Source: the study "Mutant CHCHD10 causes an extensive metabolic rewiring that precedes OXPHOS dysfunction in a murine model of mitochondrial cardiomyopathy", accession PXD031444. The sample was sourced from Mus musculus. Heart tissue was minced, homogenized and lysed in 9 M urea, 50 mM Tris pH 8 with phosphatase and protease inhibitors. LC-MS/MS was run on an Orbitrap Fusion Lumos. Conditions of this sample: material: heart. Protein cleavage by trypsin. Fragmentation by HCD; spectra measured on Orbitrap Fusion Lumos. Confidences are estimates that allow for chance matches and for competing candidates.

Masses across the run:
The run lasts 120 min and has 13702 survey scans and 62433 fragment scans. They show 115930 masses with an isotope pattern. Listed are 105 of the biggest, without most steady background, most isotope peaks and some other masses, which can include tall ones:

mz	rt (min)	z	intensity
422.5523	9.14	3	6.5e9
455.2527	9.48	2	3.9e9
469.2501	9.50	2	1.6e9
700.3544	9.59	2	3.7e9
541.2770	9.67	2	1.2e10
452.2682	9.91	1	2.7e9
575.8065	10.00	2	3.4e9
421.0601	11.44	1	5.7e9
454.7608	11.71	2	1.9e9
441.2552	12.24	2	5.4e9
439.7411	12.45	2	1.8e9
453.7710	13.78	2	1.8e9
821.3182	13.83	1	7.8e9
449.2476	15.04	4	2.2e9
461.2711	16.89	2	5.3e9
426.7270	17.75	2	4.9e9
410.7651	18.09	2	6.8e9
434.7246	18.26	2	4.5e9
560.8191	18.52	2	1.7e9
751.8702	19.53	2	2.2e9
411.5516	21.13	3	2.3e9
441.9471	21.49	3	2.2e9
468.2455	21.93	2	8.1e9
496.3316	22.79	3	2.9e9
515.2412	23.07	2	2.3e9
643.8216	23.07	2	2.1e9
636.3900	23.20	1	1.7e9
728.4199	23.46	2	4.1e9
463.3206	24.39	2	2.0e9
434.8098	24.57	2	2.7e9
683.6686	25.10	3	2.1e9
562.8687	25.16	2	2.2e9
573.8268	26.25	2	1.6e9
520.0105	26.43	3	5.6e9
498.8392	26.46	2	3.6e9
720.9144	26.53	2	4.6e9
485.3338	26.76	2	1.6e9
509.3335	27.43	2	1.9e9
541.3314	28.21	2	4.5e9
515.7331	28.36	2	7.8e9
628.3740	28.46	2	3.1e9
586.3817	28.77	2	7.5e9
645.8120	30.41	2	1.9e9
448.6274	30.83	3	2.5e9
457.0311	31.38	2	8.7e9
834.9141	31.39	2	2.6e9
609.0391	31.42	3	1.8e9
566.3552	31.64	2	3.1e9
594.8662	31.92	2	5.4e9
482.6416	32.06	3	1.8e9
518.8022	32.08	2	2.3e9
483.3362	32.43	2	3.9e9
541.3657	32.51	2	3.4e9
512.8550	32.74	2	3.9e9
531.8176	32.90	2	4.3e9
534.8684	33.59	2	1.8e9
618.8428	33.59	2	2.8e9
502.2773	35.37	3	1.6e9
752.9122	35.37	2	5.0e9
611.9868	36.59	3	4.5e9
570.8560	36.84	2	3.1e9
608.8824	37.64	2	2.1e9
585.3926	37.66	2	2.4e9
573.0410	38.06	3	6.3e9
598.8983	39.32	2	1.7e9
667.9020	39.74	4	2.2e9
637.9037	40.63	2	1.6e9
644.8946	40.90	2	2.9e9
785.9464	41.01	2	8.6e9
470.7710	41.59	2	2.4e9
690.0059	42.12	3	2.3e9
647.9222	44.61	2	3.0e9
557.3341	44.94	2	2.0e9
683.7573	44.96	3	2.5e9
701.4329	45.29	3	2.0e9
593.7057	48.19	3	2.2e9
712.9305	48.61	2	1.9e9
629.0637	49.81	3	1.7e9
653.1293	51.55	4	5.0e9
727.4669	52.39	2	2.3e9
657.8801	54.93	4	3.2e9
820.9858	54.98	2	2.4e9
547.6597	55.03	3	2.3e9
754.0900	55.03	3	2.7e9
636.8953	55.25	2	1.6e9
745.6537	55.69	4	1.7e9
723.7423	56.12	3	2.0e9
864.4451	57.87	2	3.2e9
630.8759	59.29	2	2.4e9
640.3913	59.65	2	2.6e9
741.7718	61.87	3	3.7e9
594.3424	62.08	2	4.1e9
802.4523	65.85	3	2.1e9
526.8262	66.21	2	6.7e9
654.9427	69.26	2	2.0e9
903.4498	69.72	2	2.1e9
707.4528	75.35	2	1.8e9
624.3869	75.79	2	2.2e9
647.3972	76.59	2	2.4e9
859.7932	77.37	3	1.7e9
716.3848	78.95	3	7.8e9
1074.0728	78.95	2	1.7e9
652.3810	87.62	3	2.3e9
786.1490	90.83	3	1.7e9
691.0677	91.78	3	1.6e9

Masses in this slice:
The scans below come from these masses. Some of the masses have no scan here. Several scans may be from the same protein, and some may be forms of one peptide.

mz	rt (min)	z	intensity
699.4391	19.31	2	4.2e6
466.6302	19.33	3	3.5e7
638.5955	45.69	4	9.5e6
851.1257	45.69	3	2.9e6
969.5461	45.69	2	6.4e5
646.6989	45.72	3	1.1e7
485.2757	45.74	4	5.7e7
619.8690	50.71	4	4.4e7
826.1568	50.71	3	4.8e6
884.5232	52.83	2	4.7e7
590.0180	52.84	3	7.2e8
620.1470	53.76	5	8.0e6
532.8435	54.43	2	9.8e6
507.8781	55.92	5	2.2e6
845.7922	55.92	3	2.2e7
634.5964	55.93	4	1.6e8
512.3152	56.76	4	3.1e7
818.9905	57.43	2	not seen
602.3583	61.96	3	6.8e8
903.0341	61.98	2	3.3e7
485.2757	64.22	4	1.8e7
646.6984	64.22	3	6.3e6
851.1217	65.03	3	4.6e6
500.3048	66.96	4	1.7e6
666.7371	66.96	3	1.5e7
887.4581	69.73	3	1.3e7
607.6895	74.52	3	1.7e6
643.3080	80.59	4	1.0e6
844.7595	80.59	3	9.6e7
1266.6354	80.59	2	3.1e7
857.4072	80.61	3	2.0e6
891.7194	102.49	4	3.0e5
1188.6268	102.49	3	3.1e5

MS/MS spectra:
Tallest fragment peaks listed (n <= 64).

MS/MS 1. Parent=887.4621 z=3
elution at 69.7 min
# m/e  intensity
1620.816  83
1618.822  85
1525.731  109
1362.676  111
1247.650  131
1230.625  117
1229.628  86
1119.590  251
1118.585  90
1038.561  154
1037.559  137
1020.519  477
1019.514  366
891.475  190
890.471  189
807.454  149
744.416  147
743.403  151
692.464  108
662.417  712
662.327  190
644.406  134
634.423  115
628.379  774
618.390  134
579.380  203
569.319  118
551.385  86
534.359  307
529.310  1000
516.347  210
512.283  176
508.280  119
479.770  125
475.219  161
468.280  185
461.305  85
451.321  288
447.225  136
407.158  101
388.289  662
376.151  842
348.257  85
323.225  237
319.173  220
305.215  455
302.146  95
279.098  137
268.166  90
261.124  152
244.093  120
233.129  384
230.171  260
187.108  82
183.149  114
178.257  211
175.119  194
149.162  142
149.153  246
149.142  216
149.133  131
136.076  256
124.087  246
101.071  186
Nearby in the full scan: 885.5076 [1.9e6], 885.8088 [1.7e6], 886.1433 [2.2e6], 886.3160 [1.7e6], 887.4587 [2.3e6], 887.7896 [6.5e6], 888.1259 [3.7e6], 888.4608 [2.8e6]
Candidate: K[+304.2071]TQPYDVYDQVEFDVPIGSR [likely, 75%]; alternatively [+304.2071]-KTQPYDVYDQVEFDVPIGSR [long shot, 25%]
From: NADH dehydrogenase [ubiquinone] iron-sulfur protein 2, mitochondrial (Ndufs2, Q91WD5)
Peaks accounted for under the best match: y1 +R (175.119), y3 +GS (319.173), y5 +PI (529.310), y6 +V (628.379), y7 +D (743.403), y8 +F (890.471), y9 +E (1019.514), y10 +V (1118.585), b2 +K[+304.2071]T (534.359), b3 +Q (662.417), b6 +PYD (1037.559), y3-17 (302.146), y5-17 (512.283), y11-17 (1229.628), b2-18 (516.347), b3-18 (644.406), b7-17 (1119.590), a3 (634.423), PY-28 internal (233.129), DQ internal (244.093), PY internal (261.124), PIG internal (268.166), YD internal (279.098), PYD internal (376.151), YDQ internal (407.158), PYDV internal (475.219), imm. Q (101.071), imm. Y (136.076), tag ion (305.215), y8+i (891.475), b6+i (1038.561), y11-17+i (1230.625)

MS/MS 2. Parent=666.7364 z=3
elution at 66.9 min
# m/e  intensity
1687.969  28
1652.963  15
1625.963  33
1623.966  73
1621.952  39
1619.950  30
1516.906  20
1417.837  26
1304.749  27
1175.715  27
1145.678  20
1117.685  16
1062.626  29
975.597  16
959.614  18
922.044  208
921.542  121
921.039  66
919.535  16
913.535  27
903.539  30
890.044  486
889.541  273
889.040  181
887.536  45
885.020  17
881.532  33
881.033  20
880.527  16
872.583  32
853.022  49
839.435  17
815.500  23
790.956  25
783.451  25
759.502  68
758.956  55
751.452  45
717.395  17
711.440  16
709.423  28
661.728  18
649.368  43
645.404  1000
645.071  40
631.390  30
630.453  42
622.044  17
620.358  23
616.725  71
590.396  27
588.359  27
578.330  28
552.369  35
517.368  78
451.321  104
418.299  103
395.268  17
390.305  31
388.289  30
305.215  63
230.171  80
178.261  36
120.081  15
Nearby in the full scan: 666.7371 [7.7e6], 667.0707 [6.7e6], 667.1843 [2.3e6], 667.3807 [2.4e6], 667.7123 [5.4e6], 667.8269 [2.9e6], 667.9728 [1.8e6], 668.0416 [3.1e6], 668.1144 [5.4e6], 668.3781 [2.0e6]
Candidate: [+304.2071]-LVLELSGEM[+15.9949]VRK[+304.2071] [very likely, 90%]
From: NADH dehydrogenase [ubiquinone] iron-sulfur protein 2, mitochondrial (Ndufs2, Q91WD5)
Peaks accounted for: y1 +K[+304.2071] (451.321), y8^2 (620.358), y11^2 +VLE (790.956), b1 +[+304.2071]-L (418.299), b2 +V (517.368), b3 +L (630.453), b4 +E (759.502), b5 +L (872.583), b6 +S (959.614), b8 +GE (1145.678), y2-17 (590.396), y6-64 (975.597), y7-64 (1062.626), y8-64 (1175.715), y8-64^2 (588.359), y9-64 (1304.749), y10-64 (1417.837), y11-64 (1516.906), y11-64^2 (758.956), a1 (390.305), a8 (1117.685), p-64^3 (645.404), tag ion (305.215)

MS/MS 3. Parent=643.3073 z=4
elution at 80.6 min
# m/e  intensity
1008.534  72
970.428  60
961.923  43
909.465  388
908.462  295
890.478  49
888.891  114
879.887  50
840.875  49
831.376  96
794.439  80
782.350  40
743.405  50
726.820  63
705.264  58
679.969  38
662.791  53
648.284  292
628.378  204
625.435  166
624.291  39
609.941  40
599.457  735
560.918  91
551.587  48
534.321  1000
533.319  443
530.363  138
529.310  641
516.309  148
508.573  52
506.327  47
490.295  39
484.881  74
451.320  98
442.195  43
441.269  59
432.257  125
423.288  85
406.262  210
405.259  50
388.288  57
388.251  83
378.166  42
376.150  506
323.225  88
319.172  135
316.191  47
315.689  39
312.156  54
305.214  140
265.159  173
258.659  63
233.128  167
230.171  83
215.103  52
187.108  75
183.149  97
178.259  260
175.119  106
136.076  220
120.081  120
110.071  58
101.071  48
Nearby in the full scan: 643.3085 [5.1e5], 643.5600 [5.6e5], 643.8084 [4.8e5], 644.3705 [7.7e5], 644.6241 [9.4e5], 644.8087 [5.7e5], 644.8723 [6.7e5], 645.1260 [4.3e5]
Candidate: [+304.2071]-TQPYDVYDQVEFDVPIGSR, carrying a calcium ion in place of two protons (+37.947 Da) at an undetermined site [very likely, 90%]
From: NADH dehydrogenase [ubiquinone] iron-sulfur protein 2, mitochondrial (Ndufs2, Q91WD5)
Peaks accounted for: y1 +R (175.119), y3 +GS (319.172), y4 +I (432.257), y5 +P (529.310), y5^2 (265.159), y6 +V (628.378), y7 +D (743.405), y8 +F (890.478), y14^2 (831.376), y15^2 +D (888.891), y16^2 +Y (970.428), b1 +[+304.2071]-T (406.262), b2 +Q (534.321), b4 +PY (794.439), b5 +D (909.465), b6 +V (1008.534), y15-18^2 (879.887), b2-18 (516.309), a2 (506.327), DV-28 internal (187.108), DV internal (215.103), DVP internal (312.156), PYD internal (376.150), YDV internal (378.166), imm. Q (101.071), imm. F (120.081), imm. Y (136.076), tag ion (305.214)

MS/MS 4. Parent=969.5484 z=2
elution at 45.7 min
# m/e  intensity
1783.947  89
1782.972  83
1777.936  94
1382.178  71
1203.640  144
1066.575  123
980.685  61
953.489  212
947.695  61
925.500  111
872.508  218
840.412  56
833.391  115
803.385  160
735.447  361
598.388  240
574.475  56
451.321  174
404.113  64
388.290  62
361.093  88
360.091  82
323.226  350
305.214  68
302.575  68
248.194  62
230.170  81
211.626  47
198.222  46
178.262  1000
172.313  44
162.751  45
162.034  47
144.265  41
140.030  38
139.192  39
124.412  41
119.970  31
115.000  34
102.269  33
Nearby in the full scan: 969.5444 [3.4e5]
Candidate: [+304.2071]-TSMESLIHHFK[+304.2071] [near certain, 99%]
From: NADH dehydrogenase [ubiquinone] iron-sulfur protein 2, mitochondrial (Ndufs2, Q91WD5)
Peaks accounted for: y1 +K[+304.2071] (451.321), y2 +F (598.388), y3 +H (735.447), y4 +H (872.508), b5 (840.412), b6 +L (953.489), b7 +I (1066.575), b8 +H (1203.640), a6 (925.500), tag ion (305.214)

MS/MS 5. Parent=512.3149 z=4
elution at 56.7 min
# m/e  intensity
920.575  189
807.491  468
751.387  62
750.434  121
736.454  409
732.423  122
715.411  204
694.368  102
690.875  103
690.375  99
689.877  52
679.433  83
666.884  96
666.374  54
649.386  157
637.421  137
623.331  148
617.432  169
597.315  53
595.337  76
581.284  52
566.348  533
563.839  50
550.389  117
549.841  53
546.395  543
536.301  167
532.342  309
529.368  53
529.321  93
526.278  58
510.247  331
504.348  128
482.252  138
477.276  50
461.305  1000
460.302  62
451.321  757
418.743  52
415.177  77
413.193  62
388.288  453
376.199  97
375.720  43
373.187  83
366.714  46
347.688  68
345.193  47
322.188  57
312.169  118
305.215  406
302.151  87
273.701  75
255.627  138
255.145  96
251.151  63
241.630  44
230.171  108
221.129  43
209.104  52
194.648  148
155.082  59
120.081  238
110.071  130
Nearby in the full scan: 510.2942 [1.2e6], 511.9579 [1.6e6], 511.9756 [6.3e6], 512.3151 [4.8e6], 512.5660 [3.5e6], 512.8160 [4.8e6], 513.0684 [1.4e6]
Candidate: IK[+304.2071]APGFAHLAGLDK[+304.2071] [near certain, 99%]
From: NADH dehydrogenase [ubiquinone] iron-sulfur protein 2, mitochondrial (Ndufs2, Q91WD5)
Peaks accounted for: y1 +K[+304.2071] (451.321), y2 +D (566.348), y3 +L (679.433), y4 +G (736.454), y5 +A (807.491), y6 +L (920.575), y7^2 +H (529.321), y10^2 +GFA (666.884), y11^2 +P (715.411), y11^3 (477.276), b2 +IK[+304.2071] (546.395), b2^2 (273.701), b3 +A (617.432), b8^2 (563.839), b2-17 (529.368), PG internal (155.082), AH internal (209.104), HL internal (251.151), PGF internal (302.151), AHL internal (322.188), APGF internal (373.187), GFAH internal (413.193), K[+304.2071]A internal (504.348), PGFAH internal (510.247), PGFAHL internal (623.331), imm. H (110.071), imm. F (120.081), tag ion (305.215)

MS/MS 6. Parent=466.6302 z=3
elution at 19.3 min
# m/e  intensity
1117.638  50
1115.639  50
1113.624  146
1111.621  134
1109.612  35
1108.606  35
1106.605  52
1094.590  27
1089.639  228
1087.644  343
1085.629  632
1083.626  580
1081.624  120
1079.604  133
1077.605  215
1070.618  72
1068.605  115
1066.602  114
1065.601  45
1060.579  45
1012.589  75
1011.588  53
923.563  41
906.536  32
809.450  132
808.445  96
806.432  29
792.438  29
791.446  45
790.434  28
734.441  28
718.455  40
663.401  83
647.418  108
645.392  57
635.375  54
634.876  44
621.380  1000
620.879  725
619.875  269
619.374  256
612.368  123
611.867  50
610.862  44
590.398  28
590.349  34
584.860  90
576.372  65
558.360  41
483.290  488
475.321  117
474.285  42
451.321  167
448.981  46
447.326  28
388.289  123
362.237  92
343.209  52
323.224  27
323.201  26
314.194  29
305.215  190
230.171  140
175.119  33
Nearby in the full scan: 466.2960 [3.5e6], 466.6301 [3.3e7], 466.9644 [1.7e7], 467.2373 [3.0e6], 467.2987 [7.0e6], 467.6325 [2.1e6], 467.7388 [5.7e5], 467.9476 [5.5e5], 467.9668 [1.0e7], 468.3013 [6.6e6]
Candidate: [+304.2071]-GLTSAGRK[+304.2071] [very likely, 90%]
From: Large ribosomal subunit protein eL15 (Rpl15, Q9CZM2)
Peaks accounted for: y1 +K[+304.2071] (451.321), y6 (923.563), b1 +[+304.2071]-G (362.237), b2 +L (475.321), b3 +T (576.372), b4 +S (663.401), b5 +A (734.441), b7^2 +GR (474.285), y2-17 (590.398), y3-17 (647.418), y4-17 (718.455), y6-17 (906.536), b3-18 (558.360), b4-18 (645.392), a2 (447.326), tag ion (305.215)

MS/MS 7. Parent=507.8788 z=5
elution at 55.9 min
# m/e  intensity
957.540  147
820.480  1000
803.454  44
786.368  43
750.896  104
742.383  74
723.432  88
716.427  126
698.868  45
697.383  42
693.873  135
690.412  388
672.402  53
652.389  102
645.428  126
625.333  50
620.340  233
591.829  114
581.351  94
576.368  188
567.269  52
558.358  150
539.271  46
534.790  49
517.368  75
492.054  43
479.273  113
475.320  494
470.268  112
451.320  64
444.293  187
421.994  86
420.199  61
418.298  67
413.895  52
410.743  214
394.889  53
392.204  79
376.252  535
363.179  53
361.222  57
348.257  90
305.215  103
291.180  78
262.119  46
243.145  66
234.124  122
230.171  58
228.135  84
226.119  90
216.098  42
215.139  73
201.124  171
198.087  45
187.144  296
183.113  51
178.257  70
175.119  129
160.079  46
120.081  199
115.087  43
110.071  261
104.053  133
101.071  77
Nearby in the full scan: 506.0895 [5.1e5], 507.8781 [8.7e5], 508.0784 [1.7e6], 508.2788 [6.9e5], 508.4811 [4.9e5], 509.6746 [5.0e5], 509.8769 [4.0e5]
Candidate: [+304.2071]-AVTNMTLNFGPQHPAAHGVLR [near certain, 99%]
From: NADH dehydrogenase [ubiquinone] iron-sulfur protein 2, mitochondrial (Ndufs2, Q91WD5)
Peaks accounted for: y1 +R (175.119), y4 +GVL (444.293), y5 +H (581.351), y5^2 (291.180), y6 +A (652.389), y7 +A (723.432), y8 +P (820.480), y8^2 (410.743), y9 +H (957.540), y9^2 (479.273), y11^2 +PQ (591.829), y11^3 (394.889), y12^2 +G (620.340), y12^3 (413.895), y13^2 +F (693.873), y14^2 +N (750.896), b1 +[+304.2071]-A (376.252), b2 +V (475.320), b3 +T (576.368), b4 +N (690.412), y10-17^2 (534.790), y14-17^2 (742.383), b3-18 (558.358), b4-18 (672.402), a1 (348.257), VT-18 internal (183.113), TL-28 internal (187.144), TN-18 internal (198.087), VT internal (201.124), TL internal (215.139), TN internal (216.098), PQ internal (226.119), LN internal (228.135), NF-28 internal (234.124), NF internal (262.119), PQH internal (363.179), GPQH internal (420.199), imm. Q (101.071), imm. M (104.053), imm. H (110.071), imm. F (120.081), tag ion (305.215)

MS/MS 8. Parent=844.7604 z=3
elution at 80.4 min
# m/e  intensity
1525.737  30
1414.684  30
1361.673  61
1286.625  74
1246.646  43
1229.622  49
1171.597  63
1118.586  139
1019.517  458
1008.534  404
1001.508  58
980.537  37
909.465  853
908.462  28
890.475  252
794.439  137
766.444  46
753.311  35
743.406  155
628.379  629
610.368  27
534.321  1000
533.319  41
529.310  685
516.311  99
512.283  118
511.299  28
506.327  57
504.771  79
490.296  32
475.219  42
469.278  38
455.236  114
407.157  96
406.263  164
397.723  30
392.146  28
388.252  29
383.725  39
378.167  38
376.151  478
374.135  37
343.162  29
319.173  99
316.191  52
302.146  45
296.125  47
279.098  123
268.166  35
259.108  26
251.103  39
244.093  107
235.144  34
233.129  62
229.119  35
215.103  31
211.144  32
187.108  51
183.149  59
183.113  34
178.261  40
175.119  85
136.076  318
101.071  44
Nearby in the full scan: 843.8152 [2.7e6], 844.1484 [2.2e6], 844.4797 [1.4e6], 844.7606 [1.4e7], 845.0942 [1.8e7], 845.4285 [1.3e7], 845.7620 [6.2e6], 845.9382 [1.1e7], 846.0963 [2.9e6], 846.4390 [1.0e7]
Compared with scan 3, this peptide measures about 37.94 Da lighter. Shared peaks include that scan's b5, b6, y1, y3, y5, y6, y7 and y8.
Candidate: [+304.2071]-TQPYDVYDQVEFDVPIGSR [near certain, 99%]
From: NADH dehydrogenase [ubiquinone] iron-sulfur protein 2, mitochondrial (Ndufs2, Q91WD5)
Peaks accounted for: y1 +R (175.119), y3 +GS (319.173), y5 +PI (529.310), y6 +V (628.379), y7 +D (743.406), y8 +F (890.475), y9 +E (1019.517), y10 +V (1118.586), y11 +Q (1246.646), y12 +D (1361.673), b1 +[+304.2071]-T (406.263), b2 +Q (534.321), b4 +PY (794.439), b5 +D (909.465), b6 +V (1008.534), b7 +Y (1171.597), b8 +D (1286.625), b9 +Q (1414.684), y3-17 (302.146), y5-18 (511.299), y5-17 (512.283), y6-18 (610.368), y9-18 (1001.508), y11-17 (1229.622), b2-18 (516.311), a2 (506.327), a4 (766.444), a6 (980.537), PI-28 internal (183.149), DV-28 internal (187.108), PI internal (211.144), DV internal (215.103), VE internal (229.119), DQ internal (244.093), YD-28 internal (251.103), PIG internal (268.166), YD internal (279.098), DQV internal (343.162), EFD-18 internal (374.135), PYD internal (376.151), YDV internal (378.167), EFD internal (392.146), YDQ internal (407.157), PYDV internal (475.219), PYDVYD internal (753.311), imm. Q (101.071), imm. Y (136.076)

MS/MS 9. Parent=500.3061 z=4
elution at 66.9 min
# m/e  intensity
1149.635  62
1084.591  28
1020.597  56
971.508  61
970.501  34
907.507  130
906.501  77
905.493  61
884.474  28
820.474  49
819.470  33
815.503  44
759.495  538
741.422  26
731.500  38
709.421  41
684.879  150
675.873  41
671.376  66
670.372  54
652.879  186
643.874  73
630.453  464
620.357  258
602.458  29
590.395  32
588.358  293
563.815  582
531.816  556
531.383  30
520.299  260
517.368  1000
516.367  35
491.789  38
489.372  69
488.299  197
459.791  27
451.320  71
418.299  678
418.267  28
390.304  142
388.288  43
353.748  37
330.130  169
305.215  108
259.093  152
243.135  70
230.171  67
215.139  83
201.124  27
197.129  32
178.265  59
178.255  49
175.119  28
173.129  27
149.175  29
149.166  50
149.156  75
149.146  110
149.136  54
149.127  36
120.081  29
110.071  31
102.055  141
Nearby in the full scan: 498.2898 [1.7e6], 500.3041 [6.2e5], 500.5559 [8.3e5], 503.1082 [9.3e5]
Same neutral mass as scan 2, in a different charge state and at about the same time. Shared peaks include that scan's b1, b2, b3, b4, y1 and y8^2.
Candidate: [+304.2071]-LVLELSGEM[+15.9949]VRK[+304.2071] [near certain, 99%]
From: NADH dehydrogenase [ubiquinone] iron-sulfur protein 2, mitochondrial (Ndufs2, Q91WD5)
Peaks accounted for: y1 +K[+304.2071] (451.320), y3^2 +VR (353.748), y5^2 +EM[+15.9949] (491.789), y6^2 +G (520.299), y7^2 +S (563.815), y8^2 +L (620.357), y9^2 +E (684.879), y10^2 +L (741.422), b1 +[+304.2071]-L (418.299), b2 +V (517.368), b3 +L (630.453), b4 +E (759.495), y2-17 (590.395), y5-64^2 (459.791), y6-64^2 (488.299), y7-64^2 (531.816), y8-64^2 (588.358), y9-64^2 (652.879), y9-18^2 (675.873), y10-64^2 (709.421), a1 (390.304), a2 (489.372), a3 (602.458), a4 (731.500), LS-28 internal (173.129), LS internal (201.124), LE-28 internal (215.139), LE internal (243.135), imm. E (102.055), tag ion (305.215)

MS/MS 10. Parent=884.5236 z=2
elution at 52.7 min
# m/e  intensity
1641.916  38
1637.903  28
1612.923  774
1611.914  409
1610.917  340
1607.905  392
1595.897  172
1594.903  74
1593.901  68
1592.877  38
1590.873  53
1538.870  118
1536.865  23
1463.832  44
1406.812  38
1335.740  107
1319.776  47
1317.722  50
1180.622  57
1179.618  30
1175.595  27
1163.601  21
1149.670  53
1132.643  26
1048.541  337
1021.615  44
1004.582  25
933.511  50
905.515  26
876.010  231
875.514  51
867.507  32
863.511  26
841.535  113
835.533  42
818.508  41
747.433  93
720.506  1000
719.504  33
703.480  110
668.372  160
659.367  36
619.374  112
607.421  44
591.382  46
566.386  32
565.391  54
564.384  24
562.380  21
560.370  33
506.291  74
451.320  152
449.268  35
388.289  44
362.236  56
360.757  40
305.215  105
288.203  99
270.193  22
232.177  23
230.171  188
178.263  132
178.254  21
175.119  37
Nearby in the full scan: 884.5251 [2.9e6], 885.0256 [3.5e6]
Candidate: [+304.2071]-GSGIQWDLRK[+304.2071] [near certain, 99%]
From: NADH dehydrogenase [ubiquinone] iron-sulfur protein 2, mitochondrial (Ndufs2, Q91WD5)
Peaks accounted for: y1 +K[+304.2071] (451.320), y2 +R (607.421), y3 +L (720.506), y4 +D (835.533), y5 +W (1021.615), y6 +Q (1149.670), y8 +GI (1319.776), y9 +S (1406.812), b1 +[+304.2071]-G (362.236), b2 +S (449.268), b3 +G (506.291), b4 +I (619.374), b5 +Q (747.433), b6 +W (933.511), b7 +D (1048.541), b9 +LR (1317.722), b9^2 (659.367), y3-17 (703.480), y4-17 (818.508), y5-17 (1004.582), y6-17 (1132.643), a4 (591.382), a6 (905.515), p-18^2 (875.514), p-17^2 (876.010), tag ion (305.215)

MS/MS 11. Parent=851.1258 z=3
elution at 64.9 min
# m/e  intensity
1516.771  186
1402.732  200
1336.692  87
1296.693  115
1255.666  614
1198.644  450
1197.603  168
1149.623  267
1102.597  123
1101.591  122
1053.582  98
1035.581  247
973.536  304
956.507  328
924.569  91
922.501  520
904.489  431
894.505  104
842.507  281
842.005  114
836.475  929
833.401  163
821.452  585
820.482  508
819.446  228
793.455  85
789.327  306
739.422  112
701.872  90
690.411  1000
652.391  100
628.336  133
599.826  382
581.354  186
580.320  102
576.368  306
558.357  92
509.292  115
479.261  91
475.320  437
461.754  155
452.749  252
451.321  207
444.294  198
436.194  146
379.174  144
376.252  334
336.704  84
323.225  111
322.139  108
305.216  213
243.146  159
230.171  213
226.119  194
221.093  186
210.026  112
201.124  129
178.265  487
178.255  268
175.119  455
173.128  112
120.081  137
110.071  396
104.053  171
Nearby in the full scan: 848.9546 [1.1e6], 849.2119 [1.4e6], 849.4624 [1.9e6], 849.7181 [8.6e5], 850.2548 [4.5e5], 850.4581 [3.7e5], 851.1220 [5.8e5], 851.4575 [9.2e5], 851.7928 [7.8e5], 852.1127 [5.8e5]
Candidate: [+304.2071]-AVTNMTLNFGPQHP[+15.9949]AAHGVLR [toss-up, 40%]; alternatively [+304.2071]-AVTNMTLNFGPQHPAAH[+15.9949]GVLR [long shot, 15%]; alternatively [+304.2071]-AVTNMTLNFGPQH[+15.9949]PAAHGVLR [long shot, 5%]; alternatively something unlisted [toss-up, 40%]
From: NADH dehydrogenase [ubiquinone] iron-sulfur protein 2, mitochondrial (Ndufs2, Q91WD5), if the peptide is right
Peaks accounted for under the best match: y1 +R (175.119), y4 +GVL (444.294), y5 +H (581.354), y6 +A (652.391), y8 +P[+15.9949]A (836.475), y9 +H (973.536), y10 +Q (1101.591), y11 +P (1198.644), y11^2 (599.826), y12 +G (1255.666), y12^2 (628.336), y13 +F (1402.732), y13^2 (701.872), y14 +N (1516.771), b1 +[+304.2071]-A (376.252), b2 +V (475.320), b3 +T (576.368), b4 +N (690.411), b5 +M (821.452), b6 +T (922.501), b7 +L (1035.581), b8 +N (1149.623), b9 +F (1296.693), y8-17 (819.446), y9-17 (956.507), b3-18 (558.357), b6-18 (904.489), b10-17 (1336.692), a5 (793.455), a6 (894.505), VT-28 internal (173.128), VT internal (201.124), PQ internal (226.119), QHP[+15.9949] internal (379.174), imm. M (104.053), imm. H (110.071), imm. F (120.081), tag ion (305.216), y10+i (1102.597)

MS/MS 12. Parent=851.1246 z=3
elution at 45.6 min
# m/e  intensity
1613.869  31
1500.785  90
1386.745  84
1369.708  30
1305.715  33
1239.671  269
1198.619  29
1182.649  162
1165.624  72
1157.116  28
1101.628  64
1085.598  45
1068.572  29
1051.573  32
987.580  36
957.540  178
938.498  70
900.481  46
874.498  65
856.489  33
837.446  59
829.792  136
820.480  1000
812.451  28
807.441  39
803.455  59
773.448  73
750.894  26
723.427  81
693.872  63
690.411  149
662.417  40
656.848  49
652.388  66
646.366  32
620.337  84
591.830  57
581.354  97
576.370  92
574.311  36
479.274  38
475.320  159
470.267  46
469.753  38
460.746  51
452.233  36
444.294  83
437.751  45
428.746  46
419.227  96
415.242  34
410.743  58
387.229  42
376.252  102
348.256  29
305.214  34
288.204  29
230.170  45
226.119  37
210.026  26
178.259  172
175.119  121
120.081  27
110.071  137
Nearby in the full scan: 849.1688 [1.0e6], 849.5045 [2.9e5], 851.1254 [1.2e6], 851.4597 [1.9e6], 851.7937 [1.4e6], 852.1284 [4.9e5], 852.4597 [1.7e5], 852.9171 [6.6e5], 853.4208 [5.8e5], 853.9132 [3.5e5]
Compared with scan 7, this peptide measures about 15.99 Da heavier. Recurring here: that scan's y8, y8^2, y9, y9^2, y11^2, y12^2, y13^2 and y14^2.
Candidate: [+304.2071]-AVTNM[+15.9949]TLNFGPQHPAAHGVLR [near certain, 99%]
From: NADH dehydrogenase [ubiquinone] iron-sulfur protein 2, mitochondrial (Ndufs2, Q91WD5)
Peaks accounted for: y1 +R (175.119), y2 +L (288.204), y4 +GV (444.294), y5 +H (581.354), y6 +A (652.388), y7 +A (723.427), y8 +P (820.480), y8^2 (410.743), y9 +H (957.540), y9^2 (479.274), y10 +Q (1085.598), y11 +P (1182.649), y11^2 (591.830), y12 +G (1239.671), y12^2 (620.337), y13 +F (1386.745), y13^2 (693.872), y14 +N (1500.785), y14^2 (750.894), y15 +L (1613.869), y15^2 (807.441), b1 +[+304.2071]-A (376.252), b2 +V (475.320), b3 +T (576.370), b4 +N (690.411), b5 +M[+15.9949] (837.446), b6 +T (938.498), b7 +L (1051.573), b8 +N (1165.624), b10 +FG (1369.708), y8-17 (803.455), y10-17 (1068.572), b5-64 (773.448), b6-64 (874.498), b7-64 (987.580), b8-64 (1101.628), b10-64 (1305.715), a1 (348.256), a4 (662.417), p-64^3 (829.792), PQ internal (226.119), imm. H (110.071), imm. F (120.081), tag ion (305.214)

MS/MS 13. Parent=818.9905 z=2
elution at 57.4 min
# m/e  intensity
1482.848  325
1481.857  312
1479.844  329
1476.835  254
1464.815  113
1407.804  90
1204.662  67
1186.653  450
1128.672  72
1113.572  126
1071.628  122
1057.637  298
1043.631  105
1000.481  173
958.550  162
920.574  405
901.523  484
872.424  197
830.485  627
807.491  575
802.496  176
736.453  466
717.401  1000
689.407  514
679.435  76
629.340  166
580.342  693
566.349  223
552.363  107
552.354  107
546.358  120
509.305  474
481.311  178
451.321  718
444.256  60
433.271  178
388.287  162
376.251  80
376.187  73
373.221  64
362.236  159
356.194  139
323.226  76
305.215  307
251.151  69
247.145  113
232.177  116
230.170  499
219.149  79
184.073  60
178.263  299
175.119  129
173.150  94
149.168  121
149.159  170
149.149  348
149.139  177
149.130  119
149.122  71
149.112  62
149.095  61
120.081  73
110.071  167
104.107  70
Against scan 5, this peptide measures about 409.26 Da lighter. Shared peaks include scan 5's y1, y2, y3, y4, y5 and y6.
Candidate: [+304.2071]-GFAHLAGLDK[+304.2071] [near certain, 99%]
From: NADH dehydrogenase [ubiquinone] iron-sulfur protein 2, mitochondrial (Ndufs2, Q91WD5)
Peaks accounted for: y1 +K[+304.2071] (451.321), y2 +D (566.349), y3 +L (679.435), y4 +G (736.453), y5 +A (807.491), y6 +L (920.574), y7 +H (1057.637), y8 +A (1128.672), b1 +[+304.2071]-G (362.236), b2 +F (509.305), b3 +A (580.342), b4 +H (717.401), b5 +L (830.485), b6 +A (901.523), b7 +G (958.550), b8 +L (1071.628), b9 +D (1186.653), a2 (481.311), a4 (689.407), a5 (802.496), a8 (1043.631), HL internal (251.151), imm. H (110.071), imm. F (120.081), tag ion (305.215)

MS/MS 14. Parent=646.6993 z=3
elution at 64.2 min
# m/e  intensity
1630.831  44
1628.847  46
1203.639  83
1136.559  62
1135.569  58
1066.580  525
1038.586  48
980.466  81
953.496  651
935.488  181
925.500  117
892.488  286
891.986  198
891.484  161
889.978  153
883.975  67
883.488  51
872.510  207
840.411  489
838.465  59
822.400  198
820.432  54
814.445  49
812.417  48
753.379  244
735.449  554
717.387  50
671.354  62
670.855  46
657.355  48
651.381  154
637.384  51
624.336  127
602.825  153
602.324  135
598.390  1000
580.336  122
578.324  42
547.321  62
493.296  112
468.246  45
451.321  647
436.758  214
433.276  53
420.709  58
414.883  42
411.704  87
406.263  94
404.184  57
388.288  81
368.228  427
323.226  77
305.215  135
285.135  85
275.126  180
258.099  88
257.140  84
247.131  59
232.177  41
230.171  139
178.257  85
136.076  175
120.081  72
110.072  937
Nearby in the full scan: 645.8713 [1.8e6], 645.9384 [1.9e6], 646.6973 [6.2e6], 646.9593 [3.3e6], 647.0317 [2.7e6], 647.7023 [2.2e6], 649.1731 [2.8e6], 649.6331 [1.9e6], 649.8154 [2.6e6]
The same neutral mass as scan 4, at another charge, but 19 min later. Recurring here: that scan's b5, b6, b7, b8, y1, y2, y3 and y4.
Candidate: [+304.2071]-TSMESLIHHFK[+304.2071] [near certain, 99%]
From: NADH dehydrogenase [ubiquinone] iron-sulfur protein 2, mitochondrial (Ndufs2, Q91WD5)
Peaks accounted for: y1 +K[+304.2071] (451.321), y2 +F (598.390), y3 +H (735.449), y3^2 (368.228), y4 +H (872.510), y4^2 (436.758), b1 +[+304.2071]-T (406.263), b2 +S (493.296), b3 +M (624.336), b4 +E (753.379), b5 +S (840.411), b6 +L (953.496), b7 +I (1066.580), b8 +H (1203.639), b8^2 (602.324), b9^2 +H (670.855), b5-18 (822.400), b6-18 (935.488), a5 (812.417), a6 (925.500), a7 (1038.586), HH-28 internal (247.131), HF-28 internal (257.140), HH internal (275.126), HF internal (285.135), imm. H (110.072), imm. F (120.081), tag ion (305.215), b8^2+i (602.825), b9^2+i (671.354)

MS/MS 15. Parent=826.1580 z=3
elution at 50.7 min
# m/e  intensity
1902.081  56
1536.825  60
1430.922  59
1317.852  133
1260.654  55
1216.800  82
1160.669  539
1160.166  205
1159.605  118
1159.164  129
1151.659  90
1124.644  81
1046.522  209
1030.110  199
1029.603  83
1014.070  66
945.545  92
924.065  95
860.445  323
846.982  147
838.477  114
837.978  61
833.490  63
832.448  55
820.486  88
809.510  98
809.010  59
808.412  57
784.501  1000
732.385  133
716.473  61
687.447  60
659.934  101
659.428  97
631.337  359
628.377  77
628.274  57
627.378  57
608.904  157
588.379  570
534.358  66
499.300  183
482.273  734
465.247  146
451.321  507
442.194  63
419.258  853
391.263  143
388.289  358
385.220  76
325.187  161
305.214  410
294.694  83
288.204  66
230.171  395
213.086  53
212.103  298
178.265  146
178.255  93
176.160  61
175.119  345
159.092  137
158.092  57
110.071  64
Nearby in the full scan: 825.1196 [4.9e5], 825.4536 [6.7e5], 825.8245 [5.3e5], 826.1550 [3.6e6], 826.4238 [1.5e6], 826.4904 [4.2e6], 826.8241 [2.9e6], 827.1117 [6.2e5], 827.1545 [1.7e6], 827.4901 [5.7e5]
Candidate: [+304.2071]-NPDTQWITK[+304.2071]PVHK[+304.2071] [near certain, 99%]
From: Large ribosomal subunit protein eL15 (Rpl15, Q9CZM2)
Peaks accounted for: y1 +K[+304.2071] (451.321), y2 +H (588.379), y2^2 (294.694), y3 +V (687.447), y4 +P (784.501), y5 +K[+304.2071] (1216.800), y5^2 (608.904), y6 +T (1317.852), y6^2 (659.428), y7 +I (1430.922), y8^2 +W (809.010), y12^2 (1029.603), b1 +[+304.2071]-N (419.258), b3 +PD (631.337), b4 +T (732.385), b5 +Q (860.445), b6 +W (1046.522), b7 +I (1159.605), b8 +T (1260.654), b9^2 +K[+304.2071] (846.982), b9-18^2 (837.978), b9-17^2 (838.477), a1 (391.263), a5 (832.448), p-17^3 (820.486), PD internal (213.086), PDTQ internal (442.194), TK[+304.2071] internal (534.358), PDTQW internal (628.274), imm. H (110.071), imm. W (159.092), tag ion (305.214), y6^2+i (659.934), y8^2+i (809.510), y12^2+i (1030.110)

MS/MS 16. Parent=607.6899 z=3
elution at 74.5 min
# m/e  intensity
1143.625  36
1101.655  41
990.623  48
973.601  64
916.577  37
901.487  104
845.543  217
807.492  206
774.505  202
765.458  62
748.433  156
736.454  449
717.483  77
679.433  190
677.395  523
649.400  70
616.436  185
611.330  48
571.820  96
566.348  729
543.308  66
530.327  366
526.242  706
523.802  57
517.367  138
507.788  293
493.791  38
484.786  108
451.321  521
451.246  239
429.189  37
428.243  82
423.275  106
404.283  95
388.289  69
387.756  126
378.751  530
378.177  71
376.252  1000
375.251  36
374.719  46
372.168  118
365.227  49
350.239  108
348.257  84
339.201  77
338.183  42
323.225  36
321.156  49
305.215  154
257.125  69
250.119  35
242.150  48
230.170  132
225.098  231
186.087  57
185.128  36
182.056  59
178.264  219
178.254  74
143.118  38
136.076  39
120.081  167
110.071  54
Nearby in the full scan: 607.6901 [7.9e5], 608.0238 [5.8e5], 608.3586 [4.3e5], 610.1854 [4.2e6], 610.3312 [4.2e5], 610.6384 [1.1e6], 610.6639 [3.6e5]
Relative to scan 13, the neutral mass is about 184.08 Da heavier. Recurring here: scan 13's y1, y2, y3, y4 and y5. Moved by the same mass: that scan's b4 to 901.487 (b6 here).
Candidate: [+304.2071]-APGFAH[+15.9949]LAGLDK[+304.2071] [very likely, 90%]
From: NADH dehydrogenase [ubiquinone] iron-sulfur protein 2, mitochondrial (Ndufs2, Q91WD5)
Peaks accounted for: y1 +K[+304.2071] (451.321), y2 +D (566.348), y3 +L (679.433), y4 +G (736.454), y5 +A (807.492), b1 +[+304.2071]-A (376.252), b3 +PG (530.327), b4 +F (677.395), b5 +A (748.433), b6 +H[+15.9949] (901.487), b6^2 (451.246), b7^2 +L (507.788), b8^2 +A (543.308), b9^2 +G (571.820), a1 (348.257), a4 (649.400), LA internal (185.128), AH[+15.9949] internal (225.098), LAG internal (242.150), AH[+15.9949]L internal (338.183), FAH[+15.9949] internal (372.168), GFAH[+15.9949] internal (429.189), PGFAH[+15.9949] internal (526.242), imm. H (110.071), imm. F (120.081), tag ion (305.215)

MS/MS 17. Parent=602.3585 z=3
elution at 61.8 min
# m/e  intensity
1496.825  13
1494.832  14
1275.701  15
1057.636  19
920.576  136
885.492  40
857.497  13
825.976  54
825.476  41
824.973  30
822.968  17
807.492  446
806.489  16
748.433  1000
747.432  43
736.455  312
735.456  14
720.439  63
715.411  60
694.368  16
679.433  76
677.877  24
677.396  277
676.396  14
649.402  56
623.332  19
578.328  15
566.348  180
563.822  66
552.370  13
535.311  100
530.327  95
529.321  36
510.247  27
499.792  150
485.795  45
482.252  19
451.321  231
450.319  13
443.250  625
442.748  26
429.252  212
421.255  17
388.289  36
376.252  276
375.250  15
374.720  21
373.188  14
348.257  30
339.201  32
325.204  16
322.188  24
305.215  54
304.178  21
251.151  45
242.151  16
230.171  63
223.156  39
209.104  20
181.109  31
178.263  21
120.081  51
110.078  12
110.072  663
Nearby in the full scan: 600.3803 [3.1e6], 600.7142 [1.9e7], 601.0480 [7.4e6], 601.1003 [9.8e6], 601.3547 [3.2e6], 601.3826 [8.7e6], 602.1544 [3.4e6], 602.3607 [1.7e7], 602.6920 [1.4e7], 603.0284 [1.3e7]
Against scan 16, the neutral mass is about 15.99 Da lighter. The peaks in common include that scan's b3, b4, b5, y1, y2, y3, y4 and y5. Moved by the same mass, divided by the ion's charge: that scan's b6 to 885.492, b6^2 to 443.250, b7^2 to 499.792, b8^2 to 535.311, b9^2 to 563.822.
Candidate: [+304.2071]-APGFAHLAGLDK[+304.2071] [near certain, 99%]
From: NADH dehydrogenase [ubiquinone] iron-sulfur protein 2, mitochondrial (Ndufs2, Q91WD5)
Peaks accounted for: y1 +K[+304.2071] (451.321), y2 +D (566.348), y3 +L (679.433), y4 +G (736.455), y5 +A (807.492), y6 +L (920.576), y7 +H (1057.636), y7^2 (529.321), y11^2 (715.411), b1 +[+304.2071]-A (376.252), b3 +PG (530.327), b4 +F (677.396), b5 +A (748.433), b6 +H (885.492), b6^2 (443.250), b7^2 +L (499.792), b8^2 +A (535.311), b9^2 +G (563.822), b11^2 +LD (677.877), a1 (348.257), a4 (649.402), a5 (720.439), a6 (857.497), AH-28 internal (181.109), AH internal (209.104), HL-28 internal (223.156), LAG internal (242.151), HL internal (251.151), AHL internal (322.188), PGFA internal (373.188), PGFAH internal (510.247), PGFAHL internal (623.332), imm. H (110.072), imm. F (120.081), tag ion (305.215)

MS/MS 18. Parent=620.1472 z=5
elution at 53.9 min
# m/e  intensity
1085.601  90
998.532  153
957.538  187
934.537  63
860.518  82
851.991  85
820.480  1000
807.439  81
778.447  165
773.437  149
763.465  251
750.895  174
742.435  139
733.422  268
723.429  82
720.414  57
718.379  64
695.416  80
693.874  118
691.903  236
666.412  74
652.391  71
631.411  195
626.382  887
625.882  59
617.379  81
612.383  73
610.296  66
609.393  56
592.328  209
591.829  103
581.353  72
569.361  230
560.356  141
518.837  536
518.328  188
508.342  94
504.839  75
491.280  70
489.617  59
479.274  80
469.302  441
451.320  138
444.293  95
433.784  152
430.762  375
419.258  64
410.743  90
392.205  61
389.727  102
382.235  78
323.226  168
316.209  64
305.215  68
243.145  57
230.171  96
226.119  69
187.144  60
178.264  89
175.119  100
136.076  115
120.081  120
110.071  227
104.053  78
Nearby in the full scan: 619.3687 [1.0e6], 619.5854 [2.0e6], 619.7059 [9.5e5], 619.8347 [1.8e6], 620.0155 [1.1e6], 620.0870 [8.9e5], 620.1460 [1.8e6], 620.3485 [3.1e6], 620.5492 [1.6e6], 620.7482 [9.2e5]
Against scan 7, this peptide measures about 561.34 Da heavier. Shared peaks include that scan's y7, y8, y8^2, y9, y9^2, y11^2, y13^2 and y14^2.
Candidate: [+304.2071]-EK[+304.2071]AVTNMTLNFGPQHPAAHGVLR [near certain, 99%]
From: NADH dehydrogenase [ubiquinone] iron-sulfur protein 2, mitochondrial (Ndufs2, Q91WD5)
Peaks accounted for: y1 +R (175.119), y4 +GVL (444.293), y5 +H (581.353), y6 +A (652.391), y7 +A (723.429), y8 +P (820.480), y8^2 (410.743), y9 +H (957.538), y9^2 (479.274), y10 +Q (1085.601), y11^2 +P (591.829), y13^2 +FG (693.874), y14^2 +N (750.895), y15^2 +L (807.439), b2^2 +[+304.2071]-EK[+304.2071] (433.784), b3^2 +A (469.302), b4^2 +V (518.837), b5^2 +T (569.361), b6^2 +N (626.382), b7^2 +M (691.903), b5-18^2 (560.356), b6-18^2 (617.379), b8-18^2 (733.422), PQ internal (226.119), imm. M (104.053), imm. H (110.071), imm. F (120.081), tag ion (305.215)

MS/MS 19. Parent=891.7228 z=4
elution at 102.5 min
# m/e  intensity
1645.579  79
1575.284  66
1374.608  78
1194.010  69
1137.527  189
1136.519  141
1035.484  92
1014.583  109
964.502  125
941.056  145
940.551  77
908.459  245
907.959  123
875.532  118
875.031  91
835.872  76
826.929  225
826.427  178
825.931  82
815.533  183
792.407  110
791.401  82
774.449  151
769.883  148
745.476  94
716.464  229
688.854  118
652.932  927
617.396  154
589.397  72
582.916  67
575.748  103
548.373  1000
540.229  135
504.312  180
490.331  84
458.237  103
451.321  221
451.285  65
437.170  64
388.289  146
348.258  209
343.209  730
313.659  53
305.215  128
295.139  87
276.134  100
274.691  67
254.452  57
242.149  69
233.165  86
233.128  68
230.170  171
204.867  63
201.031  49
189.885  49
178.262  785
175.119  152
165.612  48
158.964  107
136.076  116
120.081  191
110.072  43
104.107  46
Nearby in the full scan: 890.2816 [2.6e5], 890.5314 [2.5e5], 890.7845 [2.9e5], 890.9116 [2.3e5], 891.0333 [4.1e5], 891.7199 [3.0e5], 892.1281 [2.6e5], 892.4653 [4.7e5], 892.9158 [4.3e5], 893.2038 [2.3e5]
Candidate: [+304.2071]-QALVVGK[+304.2071]PSPYMFQC[+57.0215]ITEDFSVDPAR [near certain, 99%]
From: Chronophin (Pdxp, P60487)
Peaks accounted for: y1 +R (175.119), y3 +PA (343.209), y4 +D (458.237), y7 +FSV (791.401), y9 +ED (1035.484), y10 +T (1136.519), b2 +[+304.2071]-QA (504.312), b3 +L (617.396), b4 +V (716.464), b5 +V (815.533), b7^2 +GK[+304.2071] (652.932), b11^2 (875.031), b12^2 +M (940.551), a3 (589.397), imm. F (120.081), imm. Y (136.076), tag ion (305.215), b11^2+i (875.532), b12^2+i (941.056), y10+i (1137.527)

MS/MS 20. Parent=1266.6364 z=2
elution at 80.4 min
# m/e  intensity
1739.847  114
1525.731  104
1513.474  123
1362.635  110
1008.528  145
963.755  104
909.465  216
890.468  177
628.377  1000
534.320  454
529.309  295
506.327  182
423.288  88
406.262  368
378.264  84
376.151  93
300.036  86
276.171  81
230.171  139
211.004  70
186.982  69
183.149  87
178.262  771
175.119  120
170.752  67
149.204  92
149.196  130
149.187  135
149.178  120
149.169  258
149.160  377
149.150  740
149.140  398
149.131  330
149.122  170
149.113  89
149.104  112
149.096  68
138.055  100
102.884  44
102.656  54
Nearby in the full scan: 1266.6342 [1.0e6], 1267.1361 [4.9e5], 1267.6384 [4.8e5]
The same neutral mass as scan 8, in a different charge state and at about the same time. The peaks in common include scan 8's b1, b2, b5, b6, y1, y5, y6 and y8.
Candidate: [+304.2071]-TQPYDVYDQVEFDVPIGSR [very likely, 90%]
From: NADH dehydrogenase [ubiquinone] iron-sulfur protein 2, mitochondrial (Ndufs2, Q91WD5)
Peaks accounted for: y1 +R (175.119), y5 (529.309), y6 +V (628.377), y8 +FD (890.468), b1 +[+304.2071]-T (406.262), b2 +Q (534.320), b5 +PYD (909.465), b6 +V (1008.528), a1 (378.264), a2 (506.327), PYD internal (376.151)

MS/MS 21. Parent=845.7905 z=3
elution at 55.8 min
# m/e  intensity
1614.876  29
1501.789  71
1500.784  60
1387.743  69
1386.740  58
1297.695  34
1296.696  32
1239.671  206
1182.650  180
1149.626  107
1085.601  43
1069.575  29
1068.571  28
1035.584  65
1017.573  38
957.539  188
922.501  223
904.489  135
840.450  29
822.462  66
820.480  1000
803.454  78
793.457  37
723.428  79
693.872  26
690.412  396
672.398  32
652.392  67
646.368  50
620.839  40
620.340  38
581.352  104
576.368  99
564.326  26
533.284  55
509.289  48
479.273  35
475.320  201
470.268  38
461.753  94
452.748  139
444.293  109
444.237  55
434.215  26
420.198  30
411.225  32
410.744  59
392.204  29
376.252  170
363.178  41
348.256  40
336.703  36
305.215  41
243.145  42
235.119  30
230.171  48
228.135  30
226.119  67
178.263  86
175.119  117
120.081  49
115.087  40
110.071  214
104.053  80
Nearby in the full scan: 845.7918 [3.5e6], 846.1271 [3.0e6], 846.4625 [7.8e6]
Same neutral mass as scan 7, in a different charge state and at about the same time. Shared peaks include that scan's y6, y7, y8, y8^2, y9, y9^2, y12^2 and y13^2.
Candidate: [+304.2071]-AVTNMTLNFGPQHPAAHGVLR [near certain, 99%]
From: NADH dehydrogenase [ubiquinone] iron-sulfur protein 2, mitochondrial (Ndufs2, Q91WD5)
Peaks accounted for: y1 +R (175.119), y4 +GVL (444.293), y5 +H (581.352), y6 +A (652.392), y7 +A (723.428), y8 +P (820.480), y8^2 (410.744), y9 +H (957.539), y9^2 (479.273), y10 +Q (1085.601), y11 +P (1182.650), y12 +G (1239.671), y12^2 (620.340), y13 +F (1386.740), y13^2 (693.872), y14 +N (1500.784), b1 +[+304.2071]-A (376.252), b2 +V (475.320), b3 +T (576.368), b4 +N (690.412), b6 +MT (922.501), b7 +L (1035.584), b8 +N (1149.626), b9 +F (1296.696), y5-17 (564.326), y10-17 (1068.571), b4-18 (672.398), b6-18 (904.489), b7-18 (1017.573), a1 (348.256), PQ internal (226.119), LN internal (228.135), HP internal (235.119), PQH internal (363.178), GPQH internal (420.198), QHPA internal (434.215), PAAHGV internal (533.284), imm. M (104.053), imm. H (110.071), imm. F (120.081), tag ion (305.215), y12^2+i (620.839), y10-17+i (1069.575), b9+i (1297.695), y13+i (1387.743), y14+i (1501.789)

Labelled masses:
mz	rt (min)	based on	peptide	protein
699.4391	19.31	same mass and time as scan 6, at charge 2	[+304.2071]-GLTSAGRK[+304.2071]	Rpl15
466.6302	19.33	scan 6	[+304.2071]-GLTSAGRK[+304.2071]	Rpl15
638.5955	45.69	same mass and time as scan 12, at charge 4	[+304.2071]-AVTNM[+15.9949]TLNFGPQHPAAHGVLR	Ndufs2
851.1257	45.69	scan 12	[+304.2071]-AVTNM[+15.9949]TLNFGPQHPAAHGVLR	Ndufs2
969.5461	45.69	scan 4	[+304.2071]-TSMESLIHHFK[+304.2071]	Ndufs2
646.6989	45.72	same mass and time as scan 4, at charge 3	[+304.2071]-TSMESLIHHFK[+304.2071]	Ndufs2
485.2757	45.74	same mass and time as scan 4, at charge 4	[+304.2071]-TSMESLIHHFK[+304.2071]	Ndufs2
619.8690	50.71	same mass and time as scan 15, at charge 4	[+304.2071]-NPDTQWITK[+304.2071]PVHK[+304.2071]	Rpl15
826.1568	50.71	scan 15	[+304.2071]-NPDTQWITK[+304.2071]PVHK[+304.2071]	Rpl15
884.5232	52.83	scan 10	[+304.2071]-GSGIQWDLRK[+304.2071]	Ndufs2
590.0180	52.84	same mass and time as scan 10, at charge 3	[+304.2071]-GSGIQWDLRK[+304.2071]	Ndufs2
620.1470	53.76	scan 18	[+304.2071]-EK[+304.2071]AVTNMTLNFGPQHPAAHGVLR	Ndufs2
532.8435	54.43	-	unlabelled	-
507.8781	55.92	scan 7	[+304.2071]-AVTNMTLNFGPQHPAAHGVLR	Ndufs2
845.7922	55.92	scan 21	[+304.2071]-AVTNMTLNFGPQHPAAHGVLR	Ndufs2
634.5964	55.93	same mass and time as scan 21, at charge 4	[+304.2071]-AVTNMTLNFGPQHPAAHGVLR	Ndufs2
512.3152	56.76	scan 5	IK[+304.2071]APGFAHLAGLDK[+304.2071]	Ndufs2
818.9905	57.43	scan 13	[+304.2071]-GFAHLAGLDK[+304.2071]	Ndufs2
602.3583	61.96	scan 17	[+304.2071]-APGFAHLAGLDK[+304.2071]	Ndufs2
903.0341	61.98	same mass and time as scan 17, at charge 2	[+304.2071]-APGFAHLAGLDK[+304.2071]	Ndufs2
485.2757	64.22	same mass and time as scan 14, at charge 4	[+304.2071]-TSMESLIHHFK[+304.2071]	Ndufs2
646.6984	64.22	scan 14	[+304.2071]-TSMESLIHHFK[+304.2071]	Ndufs2
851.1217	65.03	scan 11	[+304.2071]-AVTNMTLNFGPQHP[+15.9949]AAHGVLR (only a guess)	Ndufs2, if the peptide is right
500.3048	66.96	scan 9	[+304.2071]-LVLELSGEM[+15.9949]VRK[+304.2071]	Ndufs2
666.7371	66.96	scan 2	[+304.2071]-LVLELSGEM[+15.9949]VRK[+304.2071]	Ndufs2
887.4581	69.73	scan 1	K[+304.2071]TQPYDVYDQVEFDVPIGSR (site uncertain)	Ndufs2
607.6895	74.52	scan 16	[+304.2071]-APGFAH[+15.9949]LAGLDK[+304.2071]	Ndufs2
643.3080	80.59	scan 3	[+304.2071]-TQPYDVYDQVEFDVPIGSR with a calcium ion in place of two protons (+37.947 Da); the site is not settled	Ndufs2
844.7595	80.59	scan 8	[+304.2071]-TQPYDVYDQVEFDVPIGSR	Ndufs2
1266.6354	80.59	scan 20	[+304.2071]-TQPYDVYDQVEFDVPIGSR	Ndufs2
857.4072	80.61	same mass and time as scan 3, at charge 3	[+304.2071]-TQPYDVYDQVEFDVPIGSR, carrying a calcium ion in place of two protons (+37.947 Da) at an undetermined site	Ndufs2
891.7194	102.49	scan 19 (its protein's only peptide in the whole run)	[+304.2071]-QALVVGK[+304.2071]PSPYMFQC[+57.0215]ITEDFSVDPAR	Pdxp (rests on one peptide)
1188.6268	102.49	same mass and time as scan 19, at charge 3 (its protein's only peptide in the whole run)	[+304.2071]-QALVVGK[+304.2071]PSPYMFQC[+57.0215]ITEDFSVDPAR	Pdxp (rests on one peptide)

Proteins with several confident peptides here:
- Scans 1, 2, 3, 4, 5, 7, 8, 9, 10, 12, 13, 14, 16, 17, 18, 20 and 21: 10 peptides of NADH dehydrogenase [ubiquinone] iron-sulfur protein 2, mitochondrial (Ndufs2, Q91WD5). These scans cover residues 74-108, 295-323, 373-383 and 424-437 of its 463 residues. Scan 11 may belong here too.
- Scans 6 and 15: 2 peptides of Large ribosomal subunit protein eL15 (Rpl15, Q9CZM2). These scans cover residues 145-157 and 163-170 of its 204 residues.